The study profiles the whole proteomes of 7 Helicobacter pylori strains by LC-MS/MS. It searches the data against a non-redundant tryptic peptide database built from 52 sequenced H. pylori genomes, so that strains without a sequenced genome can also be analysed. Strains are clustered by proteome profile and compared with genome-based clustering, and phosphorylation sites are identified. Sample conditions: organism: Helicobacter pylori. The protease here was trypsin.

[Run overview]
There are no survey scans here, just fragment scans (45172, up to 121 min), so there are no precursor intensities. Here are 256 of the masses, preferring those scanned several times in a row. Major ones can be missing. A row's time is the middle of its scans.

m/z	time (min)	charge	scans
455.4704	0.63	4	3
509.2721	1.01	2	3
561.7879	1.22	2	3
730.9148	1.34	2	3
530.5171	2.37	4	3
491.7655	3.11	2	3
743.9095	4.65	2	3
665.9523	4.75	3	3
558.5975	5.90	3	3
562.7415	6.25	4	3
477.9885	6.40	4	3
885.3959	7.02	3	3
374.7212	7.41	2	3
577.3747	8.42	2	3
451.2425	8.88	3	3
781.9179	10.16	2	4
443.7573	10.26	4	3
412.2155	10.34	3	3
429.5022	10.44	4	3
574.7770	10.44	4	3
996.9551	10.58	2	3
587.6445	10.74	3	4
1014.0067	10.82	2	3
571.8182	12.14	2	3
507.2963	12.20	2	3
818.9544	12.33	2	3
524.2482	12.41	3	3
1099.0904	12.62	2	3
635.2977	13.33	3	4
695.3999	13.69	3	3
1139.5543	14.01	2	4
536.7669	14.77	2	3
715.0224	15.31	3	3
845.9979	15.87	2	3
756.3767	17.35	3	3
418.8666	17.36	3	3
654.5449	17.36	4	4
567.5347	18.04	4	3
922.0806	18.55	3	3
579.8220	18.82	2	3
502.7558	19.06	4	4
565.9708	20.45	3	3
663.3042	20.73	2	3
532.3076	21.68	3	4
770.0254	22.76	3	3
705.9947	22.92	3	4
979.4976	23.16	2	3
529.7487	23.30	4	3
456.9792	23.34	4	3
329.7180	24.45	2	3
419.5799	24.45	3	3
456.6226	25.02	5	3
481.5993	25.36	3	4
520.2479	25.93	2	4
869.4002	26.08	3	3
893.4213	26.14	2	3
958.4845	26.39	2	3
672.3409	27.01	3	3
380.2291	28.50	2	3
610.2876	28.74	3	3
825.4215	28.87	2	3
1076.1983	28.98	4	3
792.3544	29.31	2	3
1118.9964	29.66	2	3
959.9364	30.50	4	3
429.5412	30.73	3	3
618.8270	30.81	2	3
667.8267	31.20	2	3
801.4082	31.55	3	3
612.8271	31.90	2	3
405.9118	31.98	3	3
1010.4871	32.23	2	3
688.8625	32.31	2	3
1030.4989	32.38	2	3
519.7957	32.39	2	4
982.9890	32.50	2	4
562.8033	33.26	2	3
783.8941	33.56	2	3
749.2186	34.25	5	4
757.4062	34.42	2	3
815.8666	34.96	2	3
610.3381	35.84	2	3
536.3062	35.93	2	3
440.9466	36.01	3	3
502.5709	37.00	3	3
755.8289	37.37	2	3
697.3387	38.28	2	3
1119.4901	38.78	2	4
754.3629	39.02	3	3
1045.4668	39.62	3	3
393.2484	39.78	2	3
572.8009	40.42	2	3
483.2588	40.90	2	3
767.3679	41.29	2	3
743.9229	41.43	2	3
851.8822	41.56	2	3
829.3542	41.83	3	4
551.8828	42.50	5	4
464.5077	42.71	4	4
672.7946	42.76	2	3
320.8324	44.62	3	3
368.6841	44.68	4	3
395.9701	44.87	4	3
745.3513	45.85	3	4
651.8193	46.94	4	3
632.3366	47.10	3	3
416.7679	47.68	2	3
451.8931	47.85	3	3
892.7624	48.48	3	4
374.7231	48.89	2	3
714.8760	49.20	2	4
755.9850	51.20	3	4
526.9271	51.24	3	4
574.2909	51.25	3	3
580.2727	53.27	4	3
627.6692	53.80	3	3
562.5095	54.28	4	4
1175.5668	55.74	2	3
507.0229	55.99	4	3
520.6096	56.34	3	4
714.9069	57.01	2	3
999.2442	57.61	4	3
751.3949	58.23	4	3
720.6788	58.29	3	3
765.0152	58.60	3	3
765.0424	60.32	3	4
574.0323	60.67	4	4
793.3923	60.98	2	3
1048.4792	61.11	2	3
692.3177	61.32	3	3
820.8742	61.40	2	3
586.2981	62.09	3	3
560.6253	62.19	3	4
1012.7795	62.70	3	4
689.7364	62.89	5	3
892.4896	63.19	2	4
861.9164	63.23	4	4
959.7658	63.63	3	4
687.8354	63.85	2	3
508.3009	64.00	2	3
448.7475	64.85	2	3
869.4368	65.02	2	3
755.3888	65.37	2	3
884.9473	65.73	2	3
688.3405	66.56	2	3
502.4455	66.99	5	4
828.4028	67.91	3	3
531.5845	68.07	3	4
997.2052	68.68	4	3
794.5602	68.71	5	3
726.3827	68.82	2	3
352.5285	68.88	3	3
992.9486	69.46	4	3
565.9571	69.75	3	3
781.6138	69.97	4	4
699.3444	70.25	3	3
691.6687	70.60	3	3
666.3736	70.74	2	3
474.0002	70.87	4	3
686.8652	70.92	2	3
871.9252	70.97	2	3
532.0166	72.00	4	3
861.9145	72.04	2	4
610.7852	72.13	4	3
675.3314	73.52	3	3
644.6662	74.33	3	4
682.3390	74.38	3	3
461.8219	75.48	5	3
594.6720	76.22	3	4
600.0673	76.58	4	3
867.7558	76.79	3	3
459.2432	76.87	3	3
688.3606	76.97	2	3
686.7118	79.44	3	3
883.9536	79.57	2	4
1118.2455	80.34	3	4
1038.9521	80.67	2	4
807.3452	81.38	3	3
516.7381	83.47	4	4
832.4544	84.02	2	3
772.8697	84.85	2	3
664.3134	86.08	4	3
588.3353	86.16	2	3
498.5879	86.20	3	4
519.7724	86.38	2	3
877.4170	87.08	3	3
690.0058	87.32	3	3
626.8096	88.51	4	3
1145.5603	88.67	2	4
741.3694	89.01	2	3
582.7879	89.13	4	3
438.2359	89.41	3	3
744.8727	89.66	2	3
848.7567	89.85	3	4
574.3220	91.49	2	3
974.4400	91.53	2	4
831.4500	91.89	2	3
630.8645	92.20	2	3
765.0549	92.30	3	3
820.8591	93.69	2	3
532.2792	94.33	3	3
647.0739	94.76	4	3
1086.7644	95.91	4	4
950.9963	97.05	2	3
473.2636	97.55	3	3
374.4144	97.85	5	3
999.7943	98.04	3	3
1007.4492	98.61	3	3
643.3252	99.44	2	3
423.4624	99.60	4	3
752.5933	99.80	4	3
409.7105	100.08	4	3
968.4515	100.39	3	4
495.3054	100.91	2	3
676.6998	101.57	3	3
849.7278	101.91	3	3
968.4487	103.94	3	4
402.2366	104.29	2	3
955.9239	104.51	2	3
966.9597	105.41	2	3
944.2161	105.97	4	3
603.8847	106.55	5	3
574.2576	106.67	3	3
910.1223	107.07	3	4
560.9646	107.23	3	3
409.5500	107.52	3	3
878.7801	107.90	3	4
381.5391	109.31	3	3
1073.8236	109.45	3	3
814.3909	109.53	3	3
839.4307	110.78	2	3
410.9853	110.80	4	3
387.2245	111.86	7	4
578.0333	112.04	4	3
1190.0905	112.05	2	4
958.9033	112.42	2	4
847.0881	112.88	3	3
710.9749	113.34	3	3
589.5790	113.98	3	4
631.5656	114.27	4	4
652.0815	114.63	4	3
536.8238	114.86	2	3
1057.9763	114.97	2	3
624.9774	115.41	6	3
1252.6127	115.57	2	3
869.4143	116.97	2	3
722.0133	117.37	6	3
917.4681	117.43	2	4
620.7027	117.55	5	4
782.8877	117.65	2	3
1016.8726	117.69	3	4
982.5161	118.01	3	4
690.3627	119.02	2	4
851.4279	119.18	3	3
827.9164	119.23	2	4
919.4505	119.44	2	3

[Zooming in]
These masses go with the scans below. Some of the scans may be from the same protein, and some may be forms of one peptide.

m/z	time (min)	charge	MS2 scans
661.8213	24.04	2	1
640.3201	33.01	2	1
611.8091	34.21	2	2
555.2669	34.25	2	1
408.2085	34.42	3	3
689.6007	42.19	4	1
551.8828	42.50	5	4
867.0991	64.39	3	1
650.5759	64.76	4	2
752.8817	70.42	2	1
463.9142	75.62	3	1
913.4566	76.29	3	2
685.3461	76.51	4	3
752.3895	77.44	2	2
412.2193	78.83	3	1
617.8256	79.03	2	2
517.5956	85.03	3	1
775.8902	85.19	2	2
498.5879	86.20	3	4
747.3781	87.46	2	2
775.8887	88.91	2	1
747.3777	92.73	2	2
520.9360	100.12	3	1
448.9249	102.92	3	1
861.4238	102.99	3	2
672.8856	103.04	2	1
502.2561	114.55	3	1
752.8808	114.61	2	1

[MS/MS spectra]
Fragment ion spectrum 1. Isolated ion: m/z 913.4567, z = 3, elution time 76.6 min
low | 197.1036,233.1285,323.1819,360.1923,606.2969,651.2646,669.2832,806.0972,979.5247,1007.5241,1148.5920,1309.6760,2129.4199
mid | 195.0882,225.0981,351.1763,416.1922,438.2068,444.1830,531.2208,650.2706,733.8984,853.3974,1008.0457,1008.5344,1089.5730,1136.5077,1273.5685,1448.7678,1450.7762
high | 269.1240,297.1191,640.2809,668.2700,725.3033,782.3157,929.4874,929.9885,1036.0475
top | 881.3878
Peptide candidates:
  (pyro)-QGGAFSHGGVPSAHPYVLLNYTGNRR (fairly confident)
Peak labels: {"int HG": 195.0882, "int SH-CO": 197.1036, "int SH": 225.0981, "a4": 269.1240, "b4": 297.1191, "int HGGV": 351.1763, "int PYV": 360.1923, "a5": 416.1922, "b5": 444.1830, "b6": 531.2208, "a7": 640.2809, "b7-H2O": 650.2706, "b7-NH3": 651.2646, "b7": 668.2700, "b8": 725.3033, "b9": 782.3157, "a10": 853.3974, "b10": 881.3878, "y16++": 929.4874, "y16++ isotope": 929.9885, "y18++": 1007.5241, "y19++": 1036.0475, "y9-NH3": 1089.5730, "b13": 1136.5077, "b14": 1273.5685, "y12-NH3": 1448.7678}

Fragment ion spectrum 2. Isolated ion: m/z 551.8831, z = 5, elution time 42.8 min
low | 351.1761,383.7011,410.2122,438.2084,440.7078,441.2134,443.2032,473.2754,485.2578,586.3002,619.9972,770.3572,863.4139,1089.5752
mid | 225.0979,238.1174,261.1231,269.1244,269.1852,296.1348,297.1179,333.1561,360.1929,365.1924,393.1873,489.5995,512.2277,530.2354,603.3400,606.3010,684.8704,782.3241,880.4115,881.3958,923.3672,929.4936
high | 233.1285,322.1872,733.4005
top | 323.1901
Peptide candidates:
  QGGAFSHGGVPSAHPYVLLNYTGNRR (tentative)
Peak labels: {"b3-H2O": 225.0979, "b4-H2O": 296.1348, "b4-NH3": 297.1179, "int GGAF": 333.1561, "int HGGV": 351.1761, "int PYV": 360.1929, "y6++": 383.7011, "int PSAH": 393.1873, "b10-H2O++": 440.7078, "b5-H2O": 443.2032, "int PYVL": 473.2754, "y4-NH3": 485.2578, "b6-H2O": 530.2354, "y5-NH3": 586.3002, "y5": 603.3400, "y16+++": 619.9972, "y11++": 684.8704, "y12++": 733.4005, "b9-NH3": 782.3241, "y7-NH3": 863.4139, "b10-H2O": 880.4115, "b10-NH3": 881.3958, "y16++": 929.4936, "y9-NH3": 1089.5752}

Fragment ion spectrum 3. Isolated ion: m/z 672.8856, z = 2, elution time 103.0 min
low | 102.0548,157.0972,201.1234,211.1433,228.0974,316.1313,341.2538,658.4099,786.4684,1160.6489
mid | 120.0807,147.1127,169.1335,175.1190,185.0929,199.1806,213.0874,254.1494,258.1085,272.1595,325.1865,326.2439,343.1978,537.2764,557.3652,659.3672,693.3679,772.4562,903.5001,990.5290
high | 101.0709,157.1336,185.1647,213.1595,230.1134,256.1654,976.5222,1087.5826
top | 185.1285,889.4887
Peptide candidates:
  ALALSPVGVGAFSR (confident)
Peak labels: {"imm. F": 120.0807, "int VG": 157.0972, "a2": 157.1336, "y1": 175.1190, "int SP": 185.0929, "b2": 185.1285, "int LS": 201.1234, "int PVG": 254.1494, "b3": 256.1654, "int ALS": 272.1595, "y5": 537.2764, "y7": 693.3679, "y9": 889.4887, "y10": 976.5222, "y12": 1160.6489}

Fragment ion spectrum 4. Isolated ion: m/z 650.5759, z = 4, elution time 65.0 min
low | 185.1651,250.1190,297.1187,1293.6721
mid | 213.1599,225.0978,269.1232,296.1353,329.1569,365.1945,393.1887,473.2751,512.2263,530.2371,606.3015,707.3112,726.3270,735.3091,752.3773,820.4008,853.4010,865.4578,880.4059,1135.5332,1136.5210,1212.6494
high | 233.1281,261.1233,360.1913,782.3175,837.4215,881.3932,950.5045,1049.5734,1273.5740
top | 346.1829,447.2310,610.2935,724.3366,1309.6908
Peptide candidates:
  QGGAFSHGGVPSAHPYVLLNYTGNR (fairly confident)
Peak labels: {"int VL-CO": 185.1651, "int VL": 213.1599, "b3-H2O": 225.0978, "int PY-CO": 233.1281, "int PY": 261.1233, "b4-H2O": 296.1353, "b4-NH3": 297.1187, "y3-NH3": 329.1569, "y3": 346.1829, "int PYV": 360.1913, "int PSAH": 393.1887, "y4": 447.2310, "int PYVL": 473.2751, "b6-H2O": 530.2371, "y5": 610.2935, "y6-NH3": 707.3112, "y6": 724.3366, "b9-NH3": 782.3175, "y7-NH3": 820.4008, "y7": 837.4215, "b10-H2O": 880.4059, "b10-NH3": 881.3932, "y8": 950.5045, "y9": 1049.5734, "b13-H2O": 1135.5332, "b13-NH3": 1136.5210, "b14-NH3": 1273.5740, "y11": 1309.6908}

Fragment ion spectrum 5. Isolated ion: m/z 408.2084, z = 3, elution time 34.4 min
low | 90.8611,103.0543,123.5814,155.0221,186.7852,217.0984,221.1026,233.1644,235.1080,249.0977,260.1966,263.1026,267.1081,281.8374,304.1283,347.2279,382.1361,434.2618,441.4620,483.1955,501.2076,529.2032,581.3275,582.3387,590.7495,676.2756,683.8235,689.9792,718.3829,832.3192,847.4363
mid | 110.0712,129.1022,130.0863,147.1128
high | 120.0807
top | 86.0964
Peptide candidates:
  LFDEHFSSLK (confident)
Peak labels: {"imm. L/I": 86.0964, "imm. H": 110.0712, "imm. F": 120.0807, "y1-H2O": 129.1022, "y1-NH3": 130.0863, "y1": 147.1128, "int FS-H2O": 217.0984, "a2": 233.1644, "int FS": 235.1080, "int EH-H2O": 249.0977, "y2": 260.1966, "int FD": 263.1026, "int EH": 267.1081, "y3": 347.2279, "int DEH": 382.1361, "y4": 434.2618, "int EHFS": 501.2076, "int FDEH": 529.2032, "y5": 581.3275, "y6": 718.3829, "y7": 847.4363}

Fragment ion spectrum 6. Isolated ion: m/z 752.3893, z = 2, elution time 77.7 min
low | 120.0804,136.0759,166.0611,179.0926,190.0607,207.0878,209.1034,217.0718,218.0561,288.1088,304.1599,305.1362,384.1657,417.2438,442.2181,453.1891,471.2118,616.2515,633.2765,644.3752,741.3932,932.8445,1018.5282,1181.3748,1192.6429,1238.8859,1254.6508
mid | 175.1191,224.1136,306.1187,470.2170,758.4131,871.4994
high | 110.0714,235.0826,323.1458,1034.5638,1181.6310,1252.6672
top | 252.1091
Peptide candidates:
  NHAFYLNNLIER (confident)
Peak labels: {"imm. H": 110.0714, "imm. F": 120.0804, "imm. Y": 136.0759, "y1": 175.1191, "int HA": 209.1034, "a2": 224.1136, "b2-NH3": 235.0826, "b2": 252.1091, "y2": 304.1599, "b3-H2O": 305.1362, "b3-NH3": 306.1187, "b3": 323.1458, "y3": 417.2438, "a4": 442.2181, "b4-NH3": 453.1891, "b4": 470.2170, "b5-NH3": 616.2515, "b5": 633.2765, "y5": 644.3752, "y6-NH3": 741.3932, "y6": 758.4131, "y7": 871.4994, "y8": 1034.5638, "y9": 1181.6310, "y10": 1252.6672}

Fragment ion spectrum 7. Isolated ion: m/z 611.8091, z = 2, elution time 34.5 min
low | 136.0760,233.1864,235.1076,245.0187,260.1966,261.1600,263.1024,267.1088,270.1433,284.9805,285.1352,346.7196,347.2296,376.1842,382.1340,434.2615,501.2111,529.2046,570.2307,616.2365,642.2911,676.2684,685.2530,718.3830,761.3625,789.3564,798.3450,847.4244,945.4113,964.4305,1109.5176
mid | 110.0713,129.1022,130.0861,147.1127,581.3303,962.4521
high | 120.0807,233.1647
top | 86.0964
Same neutral mass as scan 5, at another charge and at about the same time. Recurring here: that scan's y1, y2, y3, y4, y5, y6 and y7.
Peptide candidates:
  LFDEHFSSLK (confident)
Peak labels: {"imm. L/I": 86.0964, "imm. H": 110.0713, "imm. F": 120.0807, "y1-H2O": 129.1022, "y1-NH3": 130.0861, "y1": 147.1127, "a2": 233.1647, "int FS": 235.1076, "y2": 260.1966, "b2": 261.1600, "int FD": 263.1024, "int EH": 267.1088, "int HF": 285.1352, "y3": 347.2296, "b3": 376.1842, "int DEH": 382.1340, "y4": 434.2615, "int EHFS": 501.2111, "int FDEH": 529.2046, "y5": 581.3303, "b5": 642.2911, "y6": 718.3830, "a6": 761.3625, "b6": 789.3564, "y7": 847.4244, "b8-H2O": 945.4113, "y8": 962.4521, "y9": 1109.5176}

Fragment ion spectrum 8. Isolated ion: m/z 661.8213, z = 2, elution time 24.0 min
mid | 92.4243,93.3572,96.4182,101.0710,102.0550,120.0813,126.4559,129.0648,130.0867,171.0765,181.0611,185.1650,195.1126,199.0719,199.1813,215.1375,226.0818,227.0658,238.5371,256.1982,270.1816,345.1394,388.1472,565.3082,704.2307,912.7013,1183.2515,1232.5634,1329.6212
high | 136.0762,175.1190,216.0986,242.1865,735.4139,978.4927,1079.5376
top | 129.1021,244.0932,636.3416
Peptide candidates:
  NETNEVANYLR (confident)
Peak labels: {"imm. E": 102.0550, "imm. Y": 136.0762, "y1": 175.1190, "a2": 216.0986, "b2-H2O": 226.0818, "b2-NH3": 227.0658, "b2": 244.0932, "b3": 345.1394, "y4": 565.3082, "y5": 636.3416, "y6": 735.4139, "y8": 978.4927, "y9": 1079.5376}

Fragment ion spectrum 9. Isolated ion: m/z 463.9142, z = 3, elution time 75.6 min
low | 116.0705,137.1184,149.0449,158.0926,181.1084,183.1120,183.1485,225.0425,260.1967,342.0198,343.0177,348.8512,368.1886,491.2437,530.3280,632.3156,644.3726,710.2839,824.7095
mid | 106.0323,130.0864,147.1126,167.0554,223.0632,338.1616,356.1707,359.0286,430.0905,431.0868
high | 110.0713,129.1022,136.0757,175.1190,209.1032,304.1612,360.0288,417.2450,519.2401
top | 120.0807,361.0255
Relative to scan 6, this peptide measures about 114.04 Da lighter. Shared peaks include scan 6's y1, y2, y3 and y5. Moved by the same mass: that scan's b3 to 209.1032 (b2 here), b4 to 356.1707 (b3 here).
Peptide candidates:
  HAFYLNNLIER (confident)
Peak labels: {"imm. H": 110.0713, "imm. F": 120.0807, "imm. Y": 136.0757, "y1-NH3": 158.0926, "y1": 175.1190, "a2": 181.1084, "b2": 209.1032, "y2": 304.1612, "b3-H2O": 338.1616, "b3": 356.1707, "y3": 417.2450, "y4": 530.3280, "b5": 632.3156, "y5": 644.3726}

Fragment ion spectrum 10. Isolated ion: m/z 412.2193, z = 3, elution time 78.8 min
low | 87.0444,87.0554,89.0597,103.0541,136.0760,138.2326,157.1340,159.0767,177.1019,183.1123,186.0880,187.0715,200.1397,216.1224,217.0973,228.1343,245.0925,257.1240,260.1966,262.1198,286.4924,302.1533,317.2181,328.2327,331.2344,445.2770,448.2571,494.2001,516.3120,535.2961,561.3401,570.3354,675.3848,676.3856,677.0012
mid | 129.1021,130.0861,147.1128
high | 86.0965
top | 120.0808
Peptide candidates:
  NLDATGFANALK (confident)
Peak labels: {"imm. L/I": 86.0965, "a1": 87.0554, "imm. F": 120.0808, "y1-H2O": 129.1021, "y1-NH3": 130.0861, "y1": 147.1128, "int TG": 159.0767, "int AN": 186.0880, "int DA": 187.0715, "a2": 200.1397, "b2": 228.1343, "int ANA": 257.1240, "y2": 260.1966, "y3": 331.2344, "y4": 445.2770, "y5": 516.3120}

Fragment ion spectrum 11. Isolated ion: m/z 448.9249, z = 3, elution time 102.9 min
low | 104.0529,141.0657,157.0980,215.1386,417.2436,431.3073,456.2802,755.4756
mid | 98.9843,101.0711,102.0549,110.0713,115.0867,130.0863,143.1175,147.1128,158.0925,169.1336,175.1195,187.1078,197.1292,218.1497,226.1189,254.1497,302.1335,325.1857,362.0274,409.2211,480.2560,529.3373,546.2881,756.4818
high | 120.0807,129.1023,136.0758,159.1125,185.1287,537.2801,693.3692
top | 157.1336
Same neutral mass as scan 3, at another charge and at about the same time. The peaks in common include that scan's b2, y1, y5 and y7.
Peptide candidates:
  ALALSPVGVGAFSR (confident)
Peak labels: {"imm. F": 120.0807, "int VG-CO": 129.1023, "int VG": 157.0980, "a2": 157.1336, "y1-NH3": 158.0925, "int PV-CO": 169.1336, "y1": 175.1195, "b2": 185.1287, "int PV": 197.1292, "int PVG": 254.1497, "y3": 409.2211, "b5": 456.2802, "y4": 480.2560, "y5": 537.2801, "y7": 693.3692}

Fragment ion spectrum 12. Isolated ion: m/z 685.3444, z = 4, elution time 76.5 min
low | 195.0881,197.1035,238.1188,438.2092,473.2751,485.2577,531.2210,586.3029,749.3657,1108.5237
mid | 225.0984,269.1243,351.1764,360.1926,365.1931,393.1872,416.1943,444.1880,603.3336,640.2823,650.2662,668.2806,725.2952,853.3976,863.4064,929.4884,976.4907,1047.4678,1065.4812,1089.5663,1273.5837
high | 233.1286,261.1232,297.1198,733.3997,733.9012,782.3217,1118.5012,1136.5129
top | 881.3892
Same neutral mass as scan 1, at another charge and at about the same time. Shared peaks include that scan's b6, b7, b8, b9, b10, b13, b14 and y16++.
Peptide candidates:
  (pyro)-QGGAFSHGGVPSAHPYVLLNYTGNRR (fairly confident)
Peak labels: {"int HG": 195.0881, "int SH-CO": 197.1035, "int SH": 225.0984, "int PY-CO": 233.1286, "int PY": 261.1232, "a4": 269.1243, "b4": 297.1198, "int HGGV": 351.1764, "int PYV": 360.1926, "int PSAH": 393.1872, "a5": 416.1943, "b5": 444.1880, "int PYVL": 473.2751, "y4-NH3": 485.2577, "b6": 531.2210, "y5-NH3": 586.3029, "y5": 603.3336, "a7": 640.2823, "b7-H2O": 650.2662, "b7": 668.2806, "b8": 725.2952, "y12++": 733.3997, "y12++ isotope": 733.9012, "y6-NH3": 749.3657, "b9": 782.3217, "a10": 853.3976, "y7-NH3": 863.4064, "b10": 881.3892, "y16++": 929.4884, "y8-NH3": 976.4907, "b12-H2O": 1047.4678, "b12": 1065.4812, "a13": 1108.5237, "b13-H2O": 1118.5012, "b13": 1136.5129, "b14": 1273.5837}

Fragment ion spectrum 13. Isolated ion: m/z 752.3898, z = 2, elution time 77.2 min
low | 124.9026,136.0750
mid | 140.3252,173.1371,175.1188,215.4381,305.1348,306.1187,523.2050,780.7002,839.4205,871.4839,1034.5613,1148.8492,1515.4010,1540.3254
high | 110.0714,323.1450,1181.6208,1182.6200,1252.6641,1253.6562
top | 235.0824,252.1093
The same precursor as scan 6. Recurring here: scan 6's b2, b3, y1, y7, y8, y9 and y10.
Peptide candidates:
  NHAFYLNNLIER (fairly confident)
Peak labels: {"imm. H": 110.0714, "imm. Y": 136.0750, "y1": 175.1188, "b2-NH3": 235.0824, "b2": 252.1093, "b3-H2O": 305.1348, "b3-NH3": 306.1187, "b3": 323.1450, "y7": 871.4839, "y8": 1034.5613, "y9": 1181.6208, "b10-H2O": 1182.6200, "y10": 1252.6641}

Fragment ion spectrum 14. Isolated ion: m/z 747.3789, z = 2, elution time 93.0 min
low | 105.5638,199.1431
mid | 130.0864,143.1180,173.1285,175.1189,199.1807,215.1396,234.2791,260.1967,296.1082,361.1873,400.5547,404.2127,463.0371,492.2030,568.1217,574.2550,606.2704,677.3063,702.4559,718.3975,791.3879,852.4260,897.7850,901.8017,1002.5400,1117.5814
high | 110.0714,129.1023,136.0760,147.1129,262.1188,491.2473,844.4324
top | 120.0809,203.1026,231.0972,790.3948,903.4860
Peptide candidates:
  TEFNVILADSGAEK (confident)
Peak labels: {"imm. F": 120.0809, "y1-H2O": 129.1023, "y1-NH3": 130.0864, "y1": 147.1129, "a2": 203.1026, "b2": 231.0972, "int FN": 262.1188, "int FNV": 361.1873, "y4": 404.2127, "y5": 491.2473, "b4": 492.2030, "b5-NH3": 574.2550, "y6": 606.2704, "y7": 677.3063, "y8": 790.3948, "y9": 903.4860, "y10": 1002.5400}

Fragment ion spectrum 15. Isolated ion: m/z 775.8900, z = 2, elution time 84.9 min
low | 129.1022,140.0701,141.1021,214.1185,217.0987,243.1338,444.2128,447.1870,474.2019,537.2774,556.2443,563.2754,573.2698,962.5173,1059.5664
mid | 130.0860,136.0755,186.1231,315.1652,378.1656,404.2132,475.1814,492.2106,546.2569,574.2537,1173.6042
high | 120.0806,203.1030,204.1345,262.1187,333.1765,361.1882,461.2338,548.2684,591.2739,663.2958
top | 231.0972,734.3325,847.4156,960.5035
Peptide candidates:
  TEFNVILADSGAEK(cam) (tentative)
  TEFNVILADSGAE(cam)K (doubtful)
Peak labels for the first candidate: {"imm. F": 120.0806, "y1-H2O": 186.1231, "a2": 203.1030, "y1": 204.1345, "int NV": 214.1185, "b2": 231.0972, "int FN": 262.1187, "y2-H2O": 315.1652, "y2": 333.1765, "int FNV": 361.1882, "b3": 378.1656, "y3": 404.2132, "y4-NH3": 444.2128, "y4": 461.2338, "b4-H2O": 474.2019, "b4-NH3": 475.1814, "b4": 492.2106, "y5": 548.2684, "b5-H2O": 573.2698, "b5-NH3": 574.2537, "b5": 591.2739, "y6": 663.2958, "y7": 734.3325, "y8": 847.4156, "y9": 960.5035, "y10": 1059.5664, "y11": 1173.6042}

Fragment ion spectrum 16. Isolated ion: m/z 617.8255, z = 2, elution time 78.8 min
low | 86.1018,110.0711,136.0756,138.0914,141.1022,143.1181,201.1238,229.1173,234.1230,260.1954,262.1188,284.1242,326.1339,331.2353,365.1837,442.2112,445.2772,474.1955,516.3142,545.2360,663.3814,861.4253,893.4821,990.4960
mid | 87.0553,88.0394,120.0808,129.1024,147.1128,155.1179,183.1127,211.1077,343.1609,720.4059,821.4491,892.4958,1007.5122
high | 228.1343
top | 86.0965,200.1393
Same neutral mass as scan 10, in a different charge state and at about the same time. Recurring here: scan 10's b2, y1, y2, y3, y4 and y5.
Peptide candidates:
  NLDATGFANALK (confident)
Peak labels: {"imm. L/I": 86.0965, "a1": 87.0553, "imm. D": 88.0394, "imm. F": 120.0808, "y1-H2O": 129.1024, "y1": 147.1128, "a2": 200.1393, "int LD-CO": 201.1238, "b2-NH3": 211.1077, "b2": 228.1343, "int LD": 229.1173, "y2": 260.1954, "b3-NH3": 326.1339, "y3": 331.2353, "b3": 343.1609, "y4": 445.2772, "y5": 516.3142, "y6": 663.3814, "y7": 720.4059, "y8": 821.4491, "y9": 892.4958, "y10-NH3": 990.4960, "y10": 1007.5122}

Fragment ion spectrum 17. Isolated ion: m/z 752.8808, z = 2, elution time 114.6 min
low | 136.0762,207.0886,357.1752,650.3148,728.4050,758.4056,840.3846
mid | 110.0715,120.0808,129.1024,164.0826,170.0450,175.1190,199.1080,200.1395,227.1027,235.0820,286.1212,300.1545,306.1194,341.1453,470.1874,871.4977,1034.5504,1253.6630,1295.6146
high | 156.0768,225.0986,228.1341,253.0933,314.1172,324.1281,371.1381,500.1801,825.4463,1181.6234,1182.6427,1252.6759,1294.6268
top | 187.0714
Peptide candidates:
  DHAFYLNNLIER (confident)
Peak labels: {"imm. H": 110.0715, "imm. F": 120.0808, "imm. Y": 136.0762, "y1": 175.1190, "a2": 225.0986, "b2-H2O": 235.0820, "b2": 253.0933, "b3-H2O": 306.1194, "b3": 324.1281, "y6": 758.4056, "y7": 871.4977, "y8": 1034.5504, "y9": 1181.6234, "y10": 1252.6759}

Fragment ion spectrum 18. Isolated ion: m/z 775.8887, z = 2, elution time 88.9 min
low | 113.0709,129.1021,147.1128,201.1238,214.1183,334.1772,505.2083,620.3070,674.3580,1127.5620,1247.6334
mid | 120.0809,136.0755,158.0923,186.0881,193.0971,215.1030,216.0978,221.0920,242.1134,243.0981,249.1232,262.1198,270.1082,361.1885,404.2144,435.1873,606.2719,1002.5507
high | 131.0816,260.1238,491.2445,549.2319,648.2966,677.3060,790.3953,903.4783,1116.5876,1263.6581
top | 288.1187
Relative to scan 14, this peptide measures about 57.02 Da heavier. Shared peaks include scan 14's y1, y4, y5, y6, y7, y8, y9 and y10. Shifted by that mass: that scan's b2 to 288.1187, b4 to 549.2319.
Peptide candidates:
  (cam)-TEFNVILADSGAEK (tentative)
  TE(cam)FNVILADSGAEK (doubtful)
Peak labels for the first candidate: {"imm. F": 120.0809, "y1-H2O": 129.1021, "a1": 131.0816, "y1": 147.1128, "int NV": 214.1183, "int SGA": 216.0978, "a2": 260.1238, "int FN": 262.1198, "b2-H2O": 270.1082, "b2": 288.1187, "int FNV": 361.1885, "y4": 404.2144, "b3": 435.1873, "y5": 491.2445, "b4": 549.2319, "y6": 606.2719, "a5": 620.3070, "b5": 648.2966, "y7": 677.3060, "y8": 790.3953, "y9": 903.4783, "y10": 1002.5507, "y11": 1116.5876, "y12": 1263.6581}

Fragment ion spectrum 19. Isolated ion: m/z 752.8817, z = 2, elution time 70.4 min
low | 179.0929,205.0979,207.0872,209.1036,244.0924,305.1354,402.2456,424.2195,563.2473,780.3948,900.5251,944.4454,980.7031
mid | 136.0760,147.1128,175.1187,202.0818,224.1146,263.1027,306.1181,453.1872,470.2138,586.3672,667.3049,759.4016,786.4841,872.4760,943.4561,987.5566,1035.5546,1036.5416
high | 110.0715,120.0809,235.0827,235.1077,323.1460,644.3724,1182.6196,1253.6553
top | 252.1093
Against scan 13, the neutral mass is about 0.98 Da heavier. The peaks in common include that scan's b2, b3 and y1. Moved by the same mass: scan 13's y7 to 872.4760, y8 to 1035.5546, y9 to 1182.6196, y10 to 1253.6553.
Peptide candidates:
  NHAFYLN(deam)NLIER (confident)
Peak labels: {"imm. H": 110.0715, "imm. F": 120.0809, "imm. Y": 136.0760, "y1": 175.1187, "int HA": 209.1036, "a2": 224.1146, "b2-NH3": 235.0827, "b2": 252.1093, "b3-H2O": 305.1354, "b3-NH3": 306.1181, "b3": 323.1460, "b4-NH3": 453.1872, "b4": 470.2138, "y5": 644.3724, "y6": 759.4016, "y7": 872.4760, "y8": 1035.5546, "y9": 1182.6196, "y10": 1253.6553}

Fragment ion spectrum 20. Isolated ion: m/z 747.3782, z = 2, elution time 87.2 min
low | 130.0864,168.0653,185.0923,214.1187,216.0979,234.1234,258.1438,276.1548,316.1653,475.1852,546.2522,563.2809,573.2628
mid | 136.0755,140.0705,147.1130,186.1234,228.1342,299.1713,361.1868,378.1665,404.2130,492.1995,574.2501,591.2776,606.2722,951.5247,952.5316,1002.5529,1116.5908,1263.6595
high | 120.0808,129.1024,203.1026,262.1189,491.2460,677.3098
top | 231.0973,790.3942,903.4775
Same precursor as scan 14, but 6 min earlier. Shared peaks include scan 14's y1, y4, y5, y6, y7, y8, y9 and y10.
Peptide candidates:
  TEFNVILADSGAEK (confident)
Peak labels: {"imm. F": 120.0808, "y1-H2O": 129.1024, "y1-NH3": 130.0864, "y1": 147.1130, "int NV-CO": 186.1234, "a2": 203.1026, "int NV": 214.1187, "int SGA": 216.0979, "b2": 231.0973, "int FN-CO": 234.1234, "y2-H2O": 258.1438, "int FN": 262.1189, "y2": 276.1548, "int FNV": 361.1868, "b3": 378.1665, "y4": 404.2130, "b4-NH3": 475.1852, "y5": 491.2460, "a5": 563.2809, "b5-H2O": 573.2628, "b5-NH3": 574.2501, "b5": 591.2776, "y6": 606.2722, "y7": 677.3098, "y8": 790.3942, "y9": 903.4775, "y10": 1002.5529, "y11": 1116.5908, "y12": 1263.6595}

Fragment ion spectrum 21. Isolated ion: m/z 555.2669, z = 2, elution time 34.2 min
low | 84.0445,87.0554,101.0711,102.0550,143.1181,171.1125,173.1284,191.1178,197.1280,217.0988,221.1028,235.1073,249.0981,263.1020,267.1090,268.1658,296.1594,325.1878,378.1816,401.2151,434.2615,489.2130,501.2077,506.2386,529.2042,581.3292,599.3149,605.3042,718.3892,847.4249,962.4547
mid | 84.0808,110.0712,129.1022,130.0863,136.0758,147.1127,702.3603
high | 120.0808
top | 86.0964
Against scan 5, this peptide measures about 113.08 Da lighter. Shared peaks include that scan's y1, y4, y5, y6 and y7.
Peptide candidates:
  FDEHFSSLK (confident)
Peak labels: {"imm. E-H2O": 84.0445, "imm. K-NH3": 84.0808, "imm. L/I": 86.0964, "imm. E": 102.0550, "imm. H": 110.0712, "imm. F": 120.0808, "y1-H2O": 129.1022, "y1-NH3": 130.0863, "y1": 147.1127, "a2": 235.1073, "int EH-H2O": 249.0981, "b2": 263.1020, "int EH": 267.1090, "y4": 434.2615, "a4": 501.2077, "b4": 529.2042, "y5": 581.3292, "y6": 718.3892, "y7": 847.4249, "y8": 962.4547}

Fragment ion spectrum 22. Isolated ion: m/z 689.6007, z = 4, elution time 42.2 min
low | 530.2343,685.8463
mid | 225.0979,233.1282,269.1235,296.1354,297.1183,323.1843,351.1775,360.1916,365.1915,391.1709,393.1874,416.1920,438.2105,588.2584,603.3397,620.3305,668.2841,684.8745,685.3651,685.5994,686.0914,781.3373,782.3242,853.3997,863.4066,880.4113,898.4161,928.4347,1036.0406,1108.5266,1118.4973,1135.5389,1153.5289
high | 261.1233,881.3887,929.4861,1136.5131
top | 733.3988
Against scan 12, this peptide measures about 17.03 Da heavier. Recurring here: that scan's y5, y12++ and y16++. Shifted by that mass: scan 12's b10 to 898.4161, b13 to 1153.5289.
Peptide candidates:
  QGGAFSHGGVPSAHPYVLLNYTGNRR (tentative)
Peak labels: {"b3-H2O": 225.0979, "int PY-CO": 233.1282, "int PY": 261.1233, "b4-H2O": 296.1354, "b4-NH3": 297.1183, "int HGGV": 351.1775, "int PYV": 360.1916, "b9-H2O++": 391.1709, "int PSAH": 393.1874, "b6-H2O": 530.2343, "y5": 603.3397, "b7-NH3": 668.2841, "y11++": 684.8745, "y12++": 733.3988, "b9-H2O": 781.3373, "b9-NH3": 782.3242, "y7-NH3": 863.4066, "b10-H2O": 880.4113, "b10-NH3": 881.3887, "b10": 898.4161, "y16++": 929.4861, "y19++": 1036.0406, "b13-H2O": 1135.5389, "b13-NH3": 1136.5131, "b13": 1153.5289}

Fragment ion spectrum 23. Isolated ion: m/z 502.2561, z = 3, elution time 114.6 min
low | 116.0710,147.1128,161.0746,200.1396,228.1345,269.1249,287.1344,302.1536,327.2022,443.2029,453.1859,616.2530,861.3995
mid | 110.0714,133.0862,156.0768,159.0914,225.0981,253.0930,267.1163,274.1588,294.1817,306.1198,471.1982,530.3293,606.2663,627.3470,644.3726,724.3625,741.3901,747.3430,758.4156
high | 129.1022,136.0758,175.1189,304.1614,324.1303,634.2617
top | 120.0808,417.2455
The same neutral mass as scan 17, at another charge and at about the same time. Shared peaks include scan 17's b2, b3, y1 and y6.
Peptide candidates:
  DHAFYLNNLIER (confident)
Peak labels: {"imm. H": 110.0714, "imm. F": 120.0808, "imm. Y": 136.0758, "y1": 175.1189, "int LN-CO": 200.1396, "a2": 225.0981, "int LN": 228.1345, "b2": 253.0930, "y2-NH3": 287.1344, "y2": 304.1614, "b3-H2O": 306.1198, "b3": 324.1303, "y3": 417.2455, "a4": 443.2029, "b4-H2O": 453.1859, "b4": 471.1982, "y4": 530.3293, "a5": 606.2663, "b5-H2O": 616.2530, "y5-NH3": 627.3470, "b5": 634.2617, "y5": 644.3726, "y6-NH3": 741.3901, "b6": 747.3430, "y6": 758.4156}

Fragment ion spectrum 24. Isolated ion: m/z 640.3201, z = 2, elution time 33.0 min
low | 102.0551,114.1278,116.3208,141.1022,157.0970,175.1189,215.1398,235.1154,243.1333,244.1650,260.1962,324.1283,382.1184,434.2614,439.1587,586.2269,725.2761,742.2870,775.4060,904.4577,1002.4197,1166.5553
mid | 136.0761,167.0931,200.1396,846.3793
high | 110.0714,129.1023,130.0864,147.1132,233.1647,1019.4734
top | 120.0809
Compared with scan 7, this peptide measures about 57.02 Da heavier. Recurring here: scan 7's y1, y2 and y4. Moved by the same mass: that scan's b6 to 846.3793, y6 to 775.4060, y7 to 904.4577, y8 to 1019.4734, y9 to 1166.5553.
Peptide candidates:
  LFDEH(cam)FSSLK (leaning)
Peak labels: {"imm. E": 102.0551, "imm. H": 110.0714, "imm. F": 120.0809, "y1-H2O": 129.1023, "y1-NH3": 130.0864, "y1": 147.1132, "a2": 233.1647, "y2": 260.1962, "int EH(cam)": 324.1283, "y4": 434.2614, "int DEH(cam)": 439.1587, "int FDEH(cam)": 586.2269, "y6": 775.4060, "b6": 846.3793, "y7": 904.4577, "b8-H2O": 1002.4197, "y8": 1019.4734, "y9": 1166.5553}

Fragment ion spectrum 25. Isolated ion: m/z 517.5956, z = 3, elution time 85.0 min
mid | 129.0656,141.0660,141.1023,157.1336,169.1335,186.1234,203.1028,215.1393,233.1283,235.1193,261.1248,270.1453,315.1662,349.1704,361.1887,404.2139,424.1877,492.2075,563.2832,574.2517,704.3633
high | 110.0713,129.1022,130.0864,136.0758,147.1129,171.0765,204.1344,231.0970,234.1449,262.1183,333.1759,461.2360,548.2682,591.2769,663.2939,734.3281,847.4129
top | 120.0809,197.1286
Against scan 14, the neutral mass is about 57.02 Da heavier. Recurring here: scan 14's b2, b4 and y1. Moved by the same mass: that scan's y4 to 461.2360, y5 to 548.2682, y6 to 663.2939, y7 to 734.3281, y8 to 847.4129.
Peptide candidates:
  TEFNVILADSGAE(cam)K (leaning)
Peak labels: {"imm. F": 120.0809, "int GA": 129.0656, "y1-H2O": 129.1022, "y1-NH3": 130.0864, "y1": 147.1129, "a2": 203.1028, "b2": 231.0970, "int FN": 262.1183, "y2-H2O": 315.1662, "y2": 333.1759, "int FNV": 361.1887, "y3": 404.2139, "y4": 461.2360, "b4": 492.2075, "y5": 548.2682, "a5": 563.2832, "b5-NH3": 574.2517, "b5": 591.2769, "y6": 663.2939, "b6": 704.3633, "y7": 734.3281, "y8": 847.4129}

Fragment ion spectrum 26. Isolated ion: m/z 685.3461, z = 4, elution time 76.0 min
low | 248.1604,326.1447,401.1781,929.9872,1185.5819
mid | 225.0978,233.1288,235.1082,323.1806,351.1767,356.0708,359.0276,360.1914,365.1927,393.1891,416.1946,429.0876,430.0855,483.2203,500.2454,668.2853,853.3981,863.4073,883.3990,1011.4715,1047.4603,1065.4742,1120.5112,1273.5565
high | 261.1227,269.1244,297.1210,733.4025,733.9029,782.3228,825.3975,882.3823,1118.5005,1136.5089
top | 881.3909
The same precursor as scan 12. Shared peaks include scan 12's b4, b7, b9, b10, b12, b13, b14 and y12++.
Peptide candidates:
  (pyro)-QGGAFSHGGVPSAHPYVLLNYTGNRR (fairly confident)
Peak labels: {"a4": 269.1244, "b4": 297.1210, "int HGGV": 351.1767, "int PYV": 360.1914, "int PSAH": 393.1891, "b7": 668.2853, "y12++": 733.4025, "y12++ isotope": 733.9029, "b9": 782.3228, "a10": 853.3981, "y7-NH3": 863.4073, "b10": 881.3909, "b12-H2O": 1047.4603, "b12": 1065.4742, "b13-H2O": 1118.5005, "b13": 1136.5089, "b14": 1273.5565}

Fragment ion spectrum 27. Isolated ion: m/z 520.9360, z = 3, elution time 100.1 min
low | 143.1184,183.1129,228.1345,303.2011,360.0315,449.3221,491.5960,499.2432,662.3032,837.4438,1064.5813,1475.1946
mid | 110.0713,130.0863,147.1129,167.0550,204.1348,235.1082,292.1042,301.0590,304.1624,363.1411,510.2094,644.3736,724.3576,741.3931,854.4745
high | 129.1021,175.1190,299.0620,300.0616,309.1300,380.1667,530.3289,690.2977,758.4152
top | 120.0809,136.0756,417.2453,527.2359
Compared with scan 13, the neutral mass is about 57.02 Da heavier. Recurring here: that scan's y1. Shifted by that mass: that scan's b2 to 309.1300, b3 to 380.1667.
Peptide candidates:
  (cam)-NHAFYLNNLIER (tentative)
  NH(cam)AFYLNNLIER (doubtful)
Peak labels for the first candidate: {"imm. H": 110.0713, "imm. F": 120.0809, "imm. Y": 136.0756, "y1": 175.1190, "int LN": 228.1345, "b2-NH3": 292.1042, "y2": 304.1624, "b2": 309.1300, "b3-NH3": 363.1411, "b3": 380.1667, "y3": 417.2453, "a4": 499.2432, "b4-NH3": 510.2094, "b4": 527.2359, "y4": 530.3289, "y5": 644.3736, "a5": 662.3032, "b5": 690.2977, "y6-NH3": 741.3931, "y6": 758.4152, "y7-NH3": 854.4745}

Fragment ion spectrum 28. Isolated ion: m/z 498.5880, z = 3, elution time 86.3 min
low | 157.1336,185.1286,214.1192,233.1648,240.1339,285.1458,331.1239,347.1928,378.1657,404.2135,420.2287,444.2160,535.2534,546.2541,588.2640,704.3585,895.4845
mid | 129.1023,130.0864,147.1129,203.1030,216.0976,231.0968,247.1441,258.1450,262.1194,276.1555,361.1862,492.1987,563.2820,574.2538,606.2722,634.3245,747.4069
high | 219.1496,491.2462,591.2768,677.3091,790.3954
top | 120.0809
Same neutral mass as scan 20, at another charge. The peaks in common include scan 20's b5, y1, y2, y4, y5, y6, y7 and y8.
Peptide candidates:
  TEFNVILADSGAEK (confident)
Peak labels: {"imm. F": 120.0809, "y1-H2O": 129.1023, "y1-NH3": 130.0864, "y1": 147.1129, "int LA-CO": 157.1336, "int LA": 185.1286, "a2": 203.1030, "int NV": 214.1192, "int SGA": 216.0976, "b2": 231.0968, "y2-H2O": 258.1450, "int FN": 262.1194, "y2": 276.1555, "int ADSG": 331.1239, "y3": 347.1928, "int FNV": 361.1862, "b3": 378.1657, "y4": 404.2135, "y5": 491.2462, "a5": 563.2820, "b5-NH3": 574.2538, "y6-H2O": 588.2640, "b5": 591.2768, "y6": 606.2722, "y7": 677.3091, "b6": 704.3585, "y8": 790.3954}

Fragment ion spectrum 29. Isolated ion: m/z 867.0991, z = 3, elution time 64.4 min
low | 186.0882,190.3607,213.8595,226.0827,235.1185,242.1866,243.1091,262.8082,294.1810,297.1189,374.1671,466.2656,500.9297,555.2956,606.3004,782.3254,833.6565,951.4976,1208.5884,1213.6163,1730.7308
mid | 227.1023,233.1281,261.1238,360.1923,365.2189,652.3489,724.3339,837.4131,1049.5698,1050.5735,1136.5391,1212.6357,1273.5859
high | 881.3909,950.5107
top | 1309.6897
Same neutral mass as scan 4, at another charge. Recurring here: that scan's y6, y7, y8, y9 and y11.
Peptide candidates:
  QGGAFSHGGVPSAHPYVLLNYTGNR (fairly confident)
Peak labels: {"b2": 186.0882, "b3-NH3": 226.0827, "int PY-CO": 233.1281, "int HP": 235.1185, "b3": 243.1091, "int PY": 261.1238, "b4-NH3": 297.1189, "int PYV": 360.1923, "y6": 724.3339, "b9-NH3": 782.3254, "y7": 837.4131, "b10-NH3": 881.3909, "y8": 950.5107, "y9": 1049.5698, "y9 isotope": 1050.5735, "y10": 1212.6357, "b14-NH3": 1273.5859, "y11": 1309.6897}

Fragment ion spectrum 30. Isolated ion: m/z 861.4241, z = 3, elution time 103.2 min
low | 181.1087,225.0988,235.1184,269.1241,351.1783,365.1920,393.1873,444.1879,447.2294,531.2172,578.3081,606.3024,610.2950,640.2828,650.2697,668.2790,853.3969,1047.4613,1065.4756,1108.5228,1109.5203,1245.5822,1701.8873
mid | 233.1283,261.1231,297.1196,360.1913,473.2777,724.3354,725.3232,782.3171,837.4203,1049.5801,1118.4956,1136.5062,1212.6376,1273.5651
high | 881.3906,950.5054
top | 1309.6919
Relative to scan 4, the neutral mass is about 17.02 Da lighter. Shared peaks include that scan's y4, y5, y6, y7, y8, y9 and y11.
Peptide candidates:
  (pyro)-QGGAFSHGGVPSAHPYVLLNYTGNR (confident)
Peak labels: {"int SH": 225.0988, "int PY-CO": 233.1283, "int HP": 235.1184, "int PY": 261.1231, "a4": 269.1241, "b4": 297.1196, "int HGGV": 351.1783, "int PYV": 360.1913, "int PSAH": 393.1873, "b5": 444.1879, "y4": 447.2294, "int PYVL": 473.2777, "b6": 531.2172, "y5": 610.2950, "a7": 640.2828, "b7-H2O": 650.2697, "b7": 668.2790, "y6": 724.3354, "b9": 782.3171, "y7": 837.4203, "a10": 853.3969, "b10": 881.3906, "y8": 950.5054, "b12-H2O": 1047.4613, "y9": 1049.5801, "b12": 1065.4756, "a13": 1108.5228, "a13 isotope": 1109.5203, "b13-H2O": 1118.4956, "b13": 1136.5062, "y10": 1212.6376, "a14": 1245.5822, "b14": 1273.5651, "y11": 1309.6919}

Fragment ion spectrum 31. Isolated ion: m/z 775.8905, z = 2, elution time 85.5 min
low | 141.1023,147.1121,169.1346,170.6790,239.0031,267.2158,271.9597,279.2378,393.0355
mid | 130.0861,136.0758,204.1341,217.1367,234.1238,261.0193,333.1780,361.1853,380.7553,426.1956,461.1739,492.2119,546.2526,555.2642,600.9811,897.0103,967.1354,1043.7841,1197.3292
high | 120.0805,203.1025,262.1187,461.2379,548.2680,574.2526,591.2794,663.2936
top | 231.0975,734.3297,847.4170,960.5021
Against scan 14, the neutral mass is about 57.02 Da heavier. Shared peaks include that scan's b2, b4 and y1. Moved by the same mass: scan 14's y4 to 461.2379, y5 to 548.2680, y6 to 663.2936, y7 to 734.3297, y8 to 847.4170.
Peptide candidates:
  TEFNVILADSGAE(cam)K (leaning)
Peak labels: {"imm. F": 120.0805, "y1-NH3": 130.0861, "y1": 147.1121, "a2": 203.1025, "b2": 231.0975, "int FN-CO": 234.1238, "int FN": 262.1187, "y2": 333.1780, "int FNV": 361.1853, "y4": 461.2379, "b4": 492.2119, "y5": 548.2680, "b5-NH3": 574.2526, "b5": 591.2794, "y6": 663.2936, "y7": 734.3297, "y8": 847.4170, "y9": 960.5021}

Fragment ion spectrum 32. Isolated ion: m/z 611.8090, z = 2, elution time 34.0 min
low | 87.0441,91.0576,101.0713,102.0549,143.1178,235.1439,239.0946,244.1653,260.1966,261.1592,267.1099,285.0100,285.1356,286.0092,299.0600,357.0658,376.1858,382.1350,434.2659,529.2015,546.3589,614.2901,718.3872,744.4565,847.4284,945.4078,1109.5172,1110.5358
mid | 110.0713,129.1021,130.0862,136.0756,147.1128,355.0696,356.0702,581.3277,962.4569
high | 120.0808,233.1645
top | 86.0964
Same neutral mass as scan 5, at another charge and at about the same time. The peaks in common include scan 5's y1, y2, y5, y6 and y7.
Peptide candidates:
  LFDEHFSSLK (confident)
Peak labels: {"imm. L/I": 86.0964, "imm. E": 102.0549, "imm. H": 110.0713, "imm. F": 120.0808, "y1-H2O": 129.1021, "y1-NH3": 130.0862, "y1": 147.1128, "a2": 233.1645, "y2": 260.1966, "b2": 261.1592, "int EH": 267.1099, "int HF": 285.1356, "b3": 376.1858, "int DEH": 382.1350, "int FDEH": 529.2015, "y5": 581.3277, "y6": 718.3872, "y7": 847.4284, "b8-H2O": 945.4078, "y8": 962.4569, "y9": 1109.5172}

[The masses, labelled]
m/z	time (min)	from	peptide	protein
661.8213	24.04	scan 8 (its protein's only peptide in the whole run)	NETNEVANYLR	Uncharacterized protein (A0A1Q9JCB1) (rests on one peptide)
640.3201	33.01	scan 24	LFDEH(cam)FSSLK (uncertain)	M3 family oligoendopeptidase (A0A7K1NZH6), if the peptide is right
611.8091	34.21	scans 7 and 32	LFDEHFSSLK	M3 family oligoendopeptidase (A0A7K1NZH6)
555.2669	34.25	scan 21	FDEHFSSLK	M3 family oligoendopeptidase (A0A7K1NZH6)
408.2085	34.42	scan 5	LFDEHFSSLK	M3 family oligoendopeptidase (A0A7K1NZH6)
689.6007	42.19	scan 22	QGGAFSHGGVPSAHPYVLLNYTGNRR (uncertain)	M3 family oligoendopeptidase (A0A7K1NZH6), if the peptide is right
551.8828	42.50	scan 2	QGGAFSHGGVPSAHPYVLLNYTGNRR (uncertain)	M3 family oligoendopeptidase (A0A7K1NZH6), if the peptide is right
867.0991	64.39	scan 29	QGGAFSHGGVPSAHPYVLLNYTGNR	M3 family oligoendopeptidase (A0A7K1NZH6)
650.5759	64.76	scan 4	QGGAFSHGGVPSAHPYVLLNYTGNR	M3 family oligoendopeptidase (A0A7K1NZH6)
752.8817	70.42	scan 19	NHAFYLN(deam)NLIER	M3 family oligoendopeptidase (A0A7K1NZH6)
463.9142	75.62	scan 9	HAFYLNNLIER	M3 family oligoendopeptidase (A0A7K1NZH6)
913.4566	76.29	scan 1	(pyro)-QGGAFSHGGVPSAHPYVLLNYTGNRR	M3 family oligoendopeptidase (A0A7K1NZH6)
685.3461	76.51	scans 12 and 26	(pyro)-QGGAFSHGGVPSAHPYVLLNYTGNRR	M3 family oligoendopeptidase (A0A7K1NZH6)
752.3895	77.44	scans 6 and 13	NHAFYLNNLIER	M3 family oligoendopeptidase (A0A7K1NZH6)
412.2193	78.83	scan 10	NLDATGFANALK	a variant or close relative of M3 family oligoendopeptidase (A0A7K1NZH6)
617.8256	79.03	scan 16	NLDATGFANALK	a variant or close relative of M3 family oligoendopeptidase (A0A7K1NZH6)
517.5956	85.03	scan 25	TEFNVILADSGAE(cam)K (uncertain)	rplL, if the peptide is right
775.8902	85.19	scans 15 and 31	TEFNVILADSGAE(cam)K (uncertain)	rplL, if the peptide is right
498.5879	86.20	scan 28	TEFNVILADSGAEK	rplL
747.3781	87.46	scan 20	TEFNVILADSGAEK	rplL
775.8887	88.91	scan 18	(cam)-TEFNVILADSGAEK (uncertain)	rplL, if the peptide is right
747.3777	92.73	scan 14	TEFNVILADSGAEK	rplL
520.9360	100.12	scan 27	(cam)-NHAFYLNNLIER (uncertain)	M3 family oligoendopeptidase (A0A7K1NZH6), if the peptide is right
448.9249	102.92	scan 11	ALALSPVGVGAFSR	M3 family oligoendopeptidase (A0A7K1NZH6)
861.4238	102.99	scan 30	(pyro)-QGGAFSHGGVPSAHPYVLLNYTGNR	M3 family oligoendopeptidase (A0A7K1NZH6)
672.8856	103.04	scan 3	ALALSPVGVGAFSR	M3 family oligoendopeptidase (A0A7K1NZH6)
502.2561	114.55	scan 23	DHAFYLNNLIER	M3 family oligoendopeptidase (A0A7K1NZH6) (or a close relative)
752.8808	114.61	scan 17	DHAFYLNNLIER	M3 family oligoendopeptidase (A0A7K1NZH6) (or a close relative)

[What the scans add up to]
- Scans 1, 3, 4, 5, 6, 7, 9, 10, 11, 12, 13, 16, 17, 19, 21, 23, 26, 29, 30 and 32: 9 peptides of M3 family oligoendopeptidase (F7218_01730, A0A7K1NZH6) or of its close relatives. Scans 2, 22, 24 and 27 may belong here too.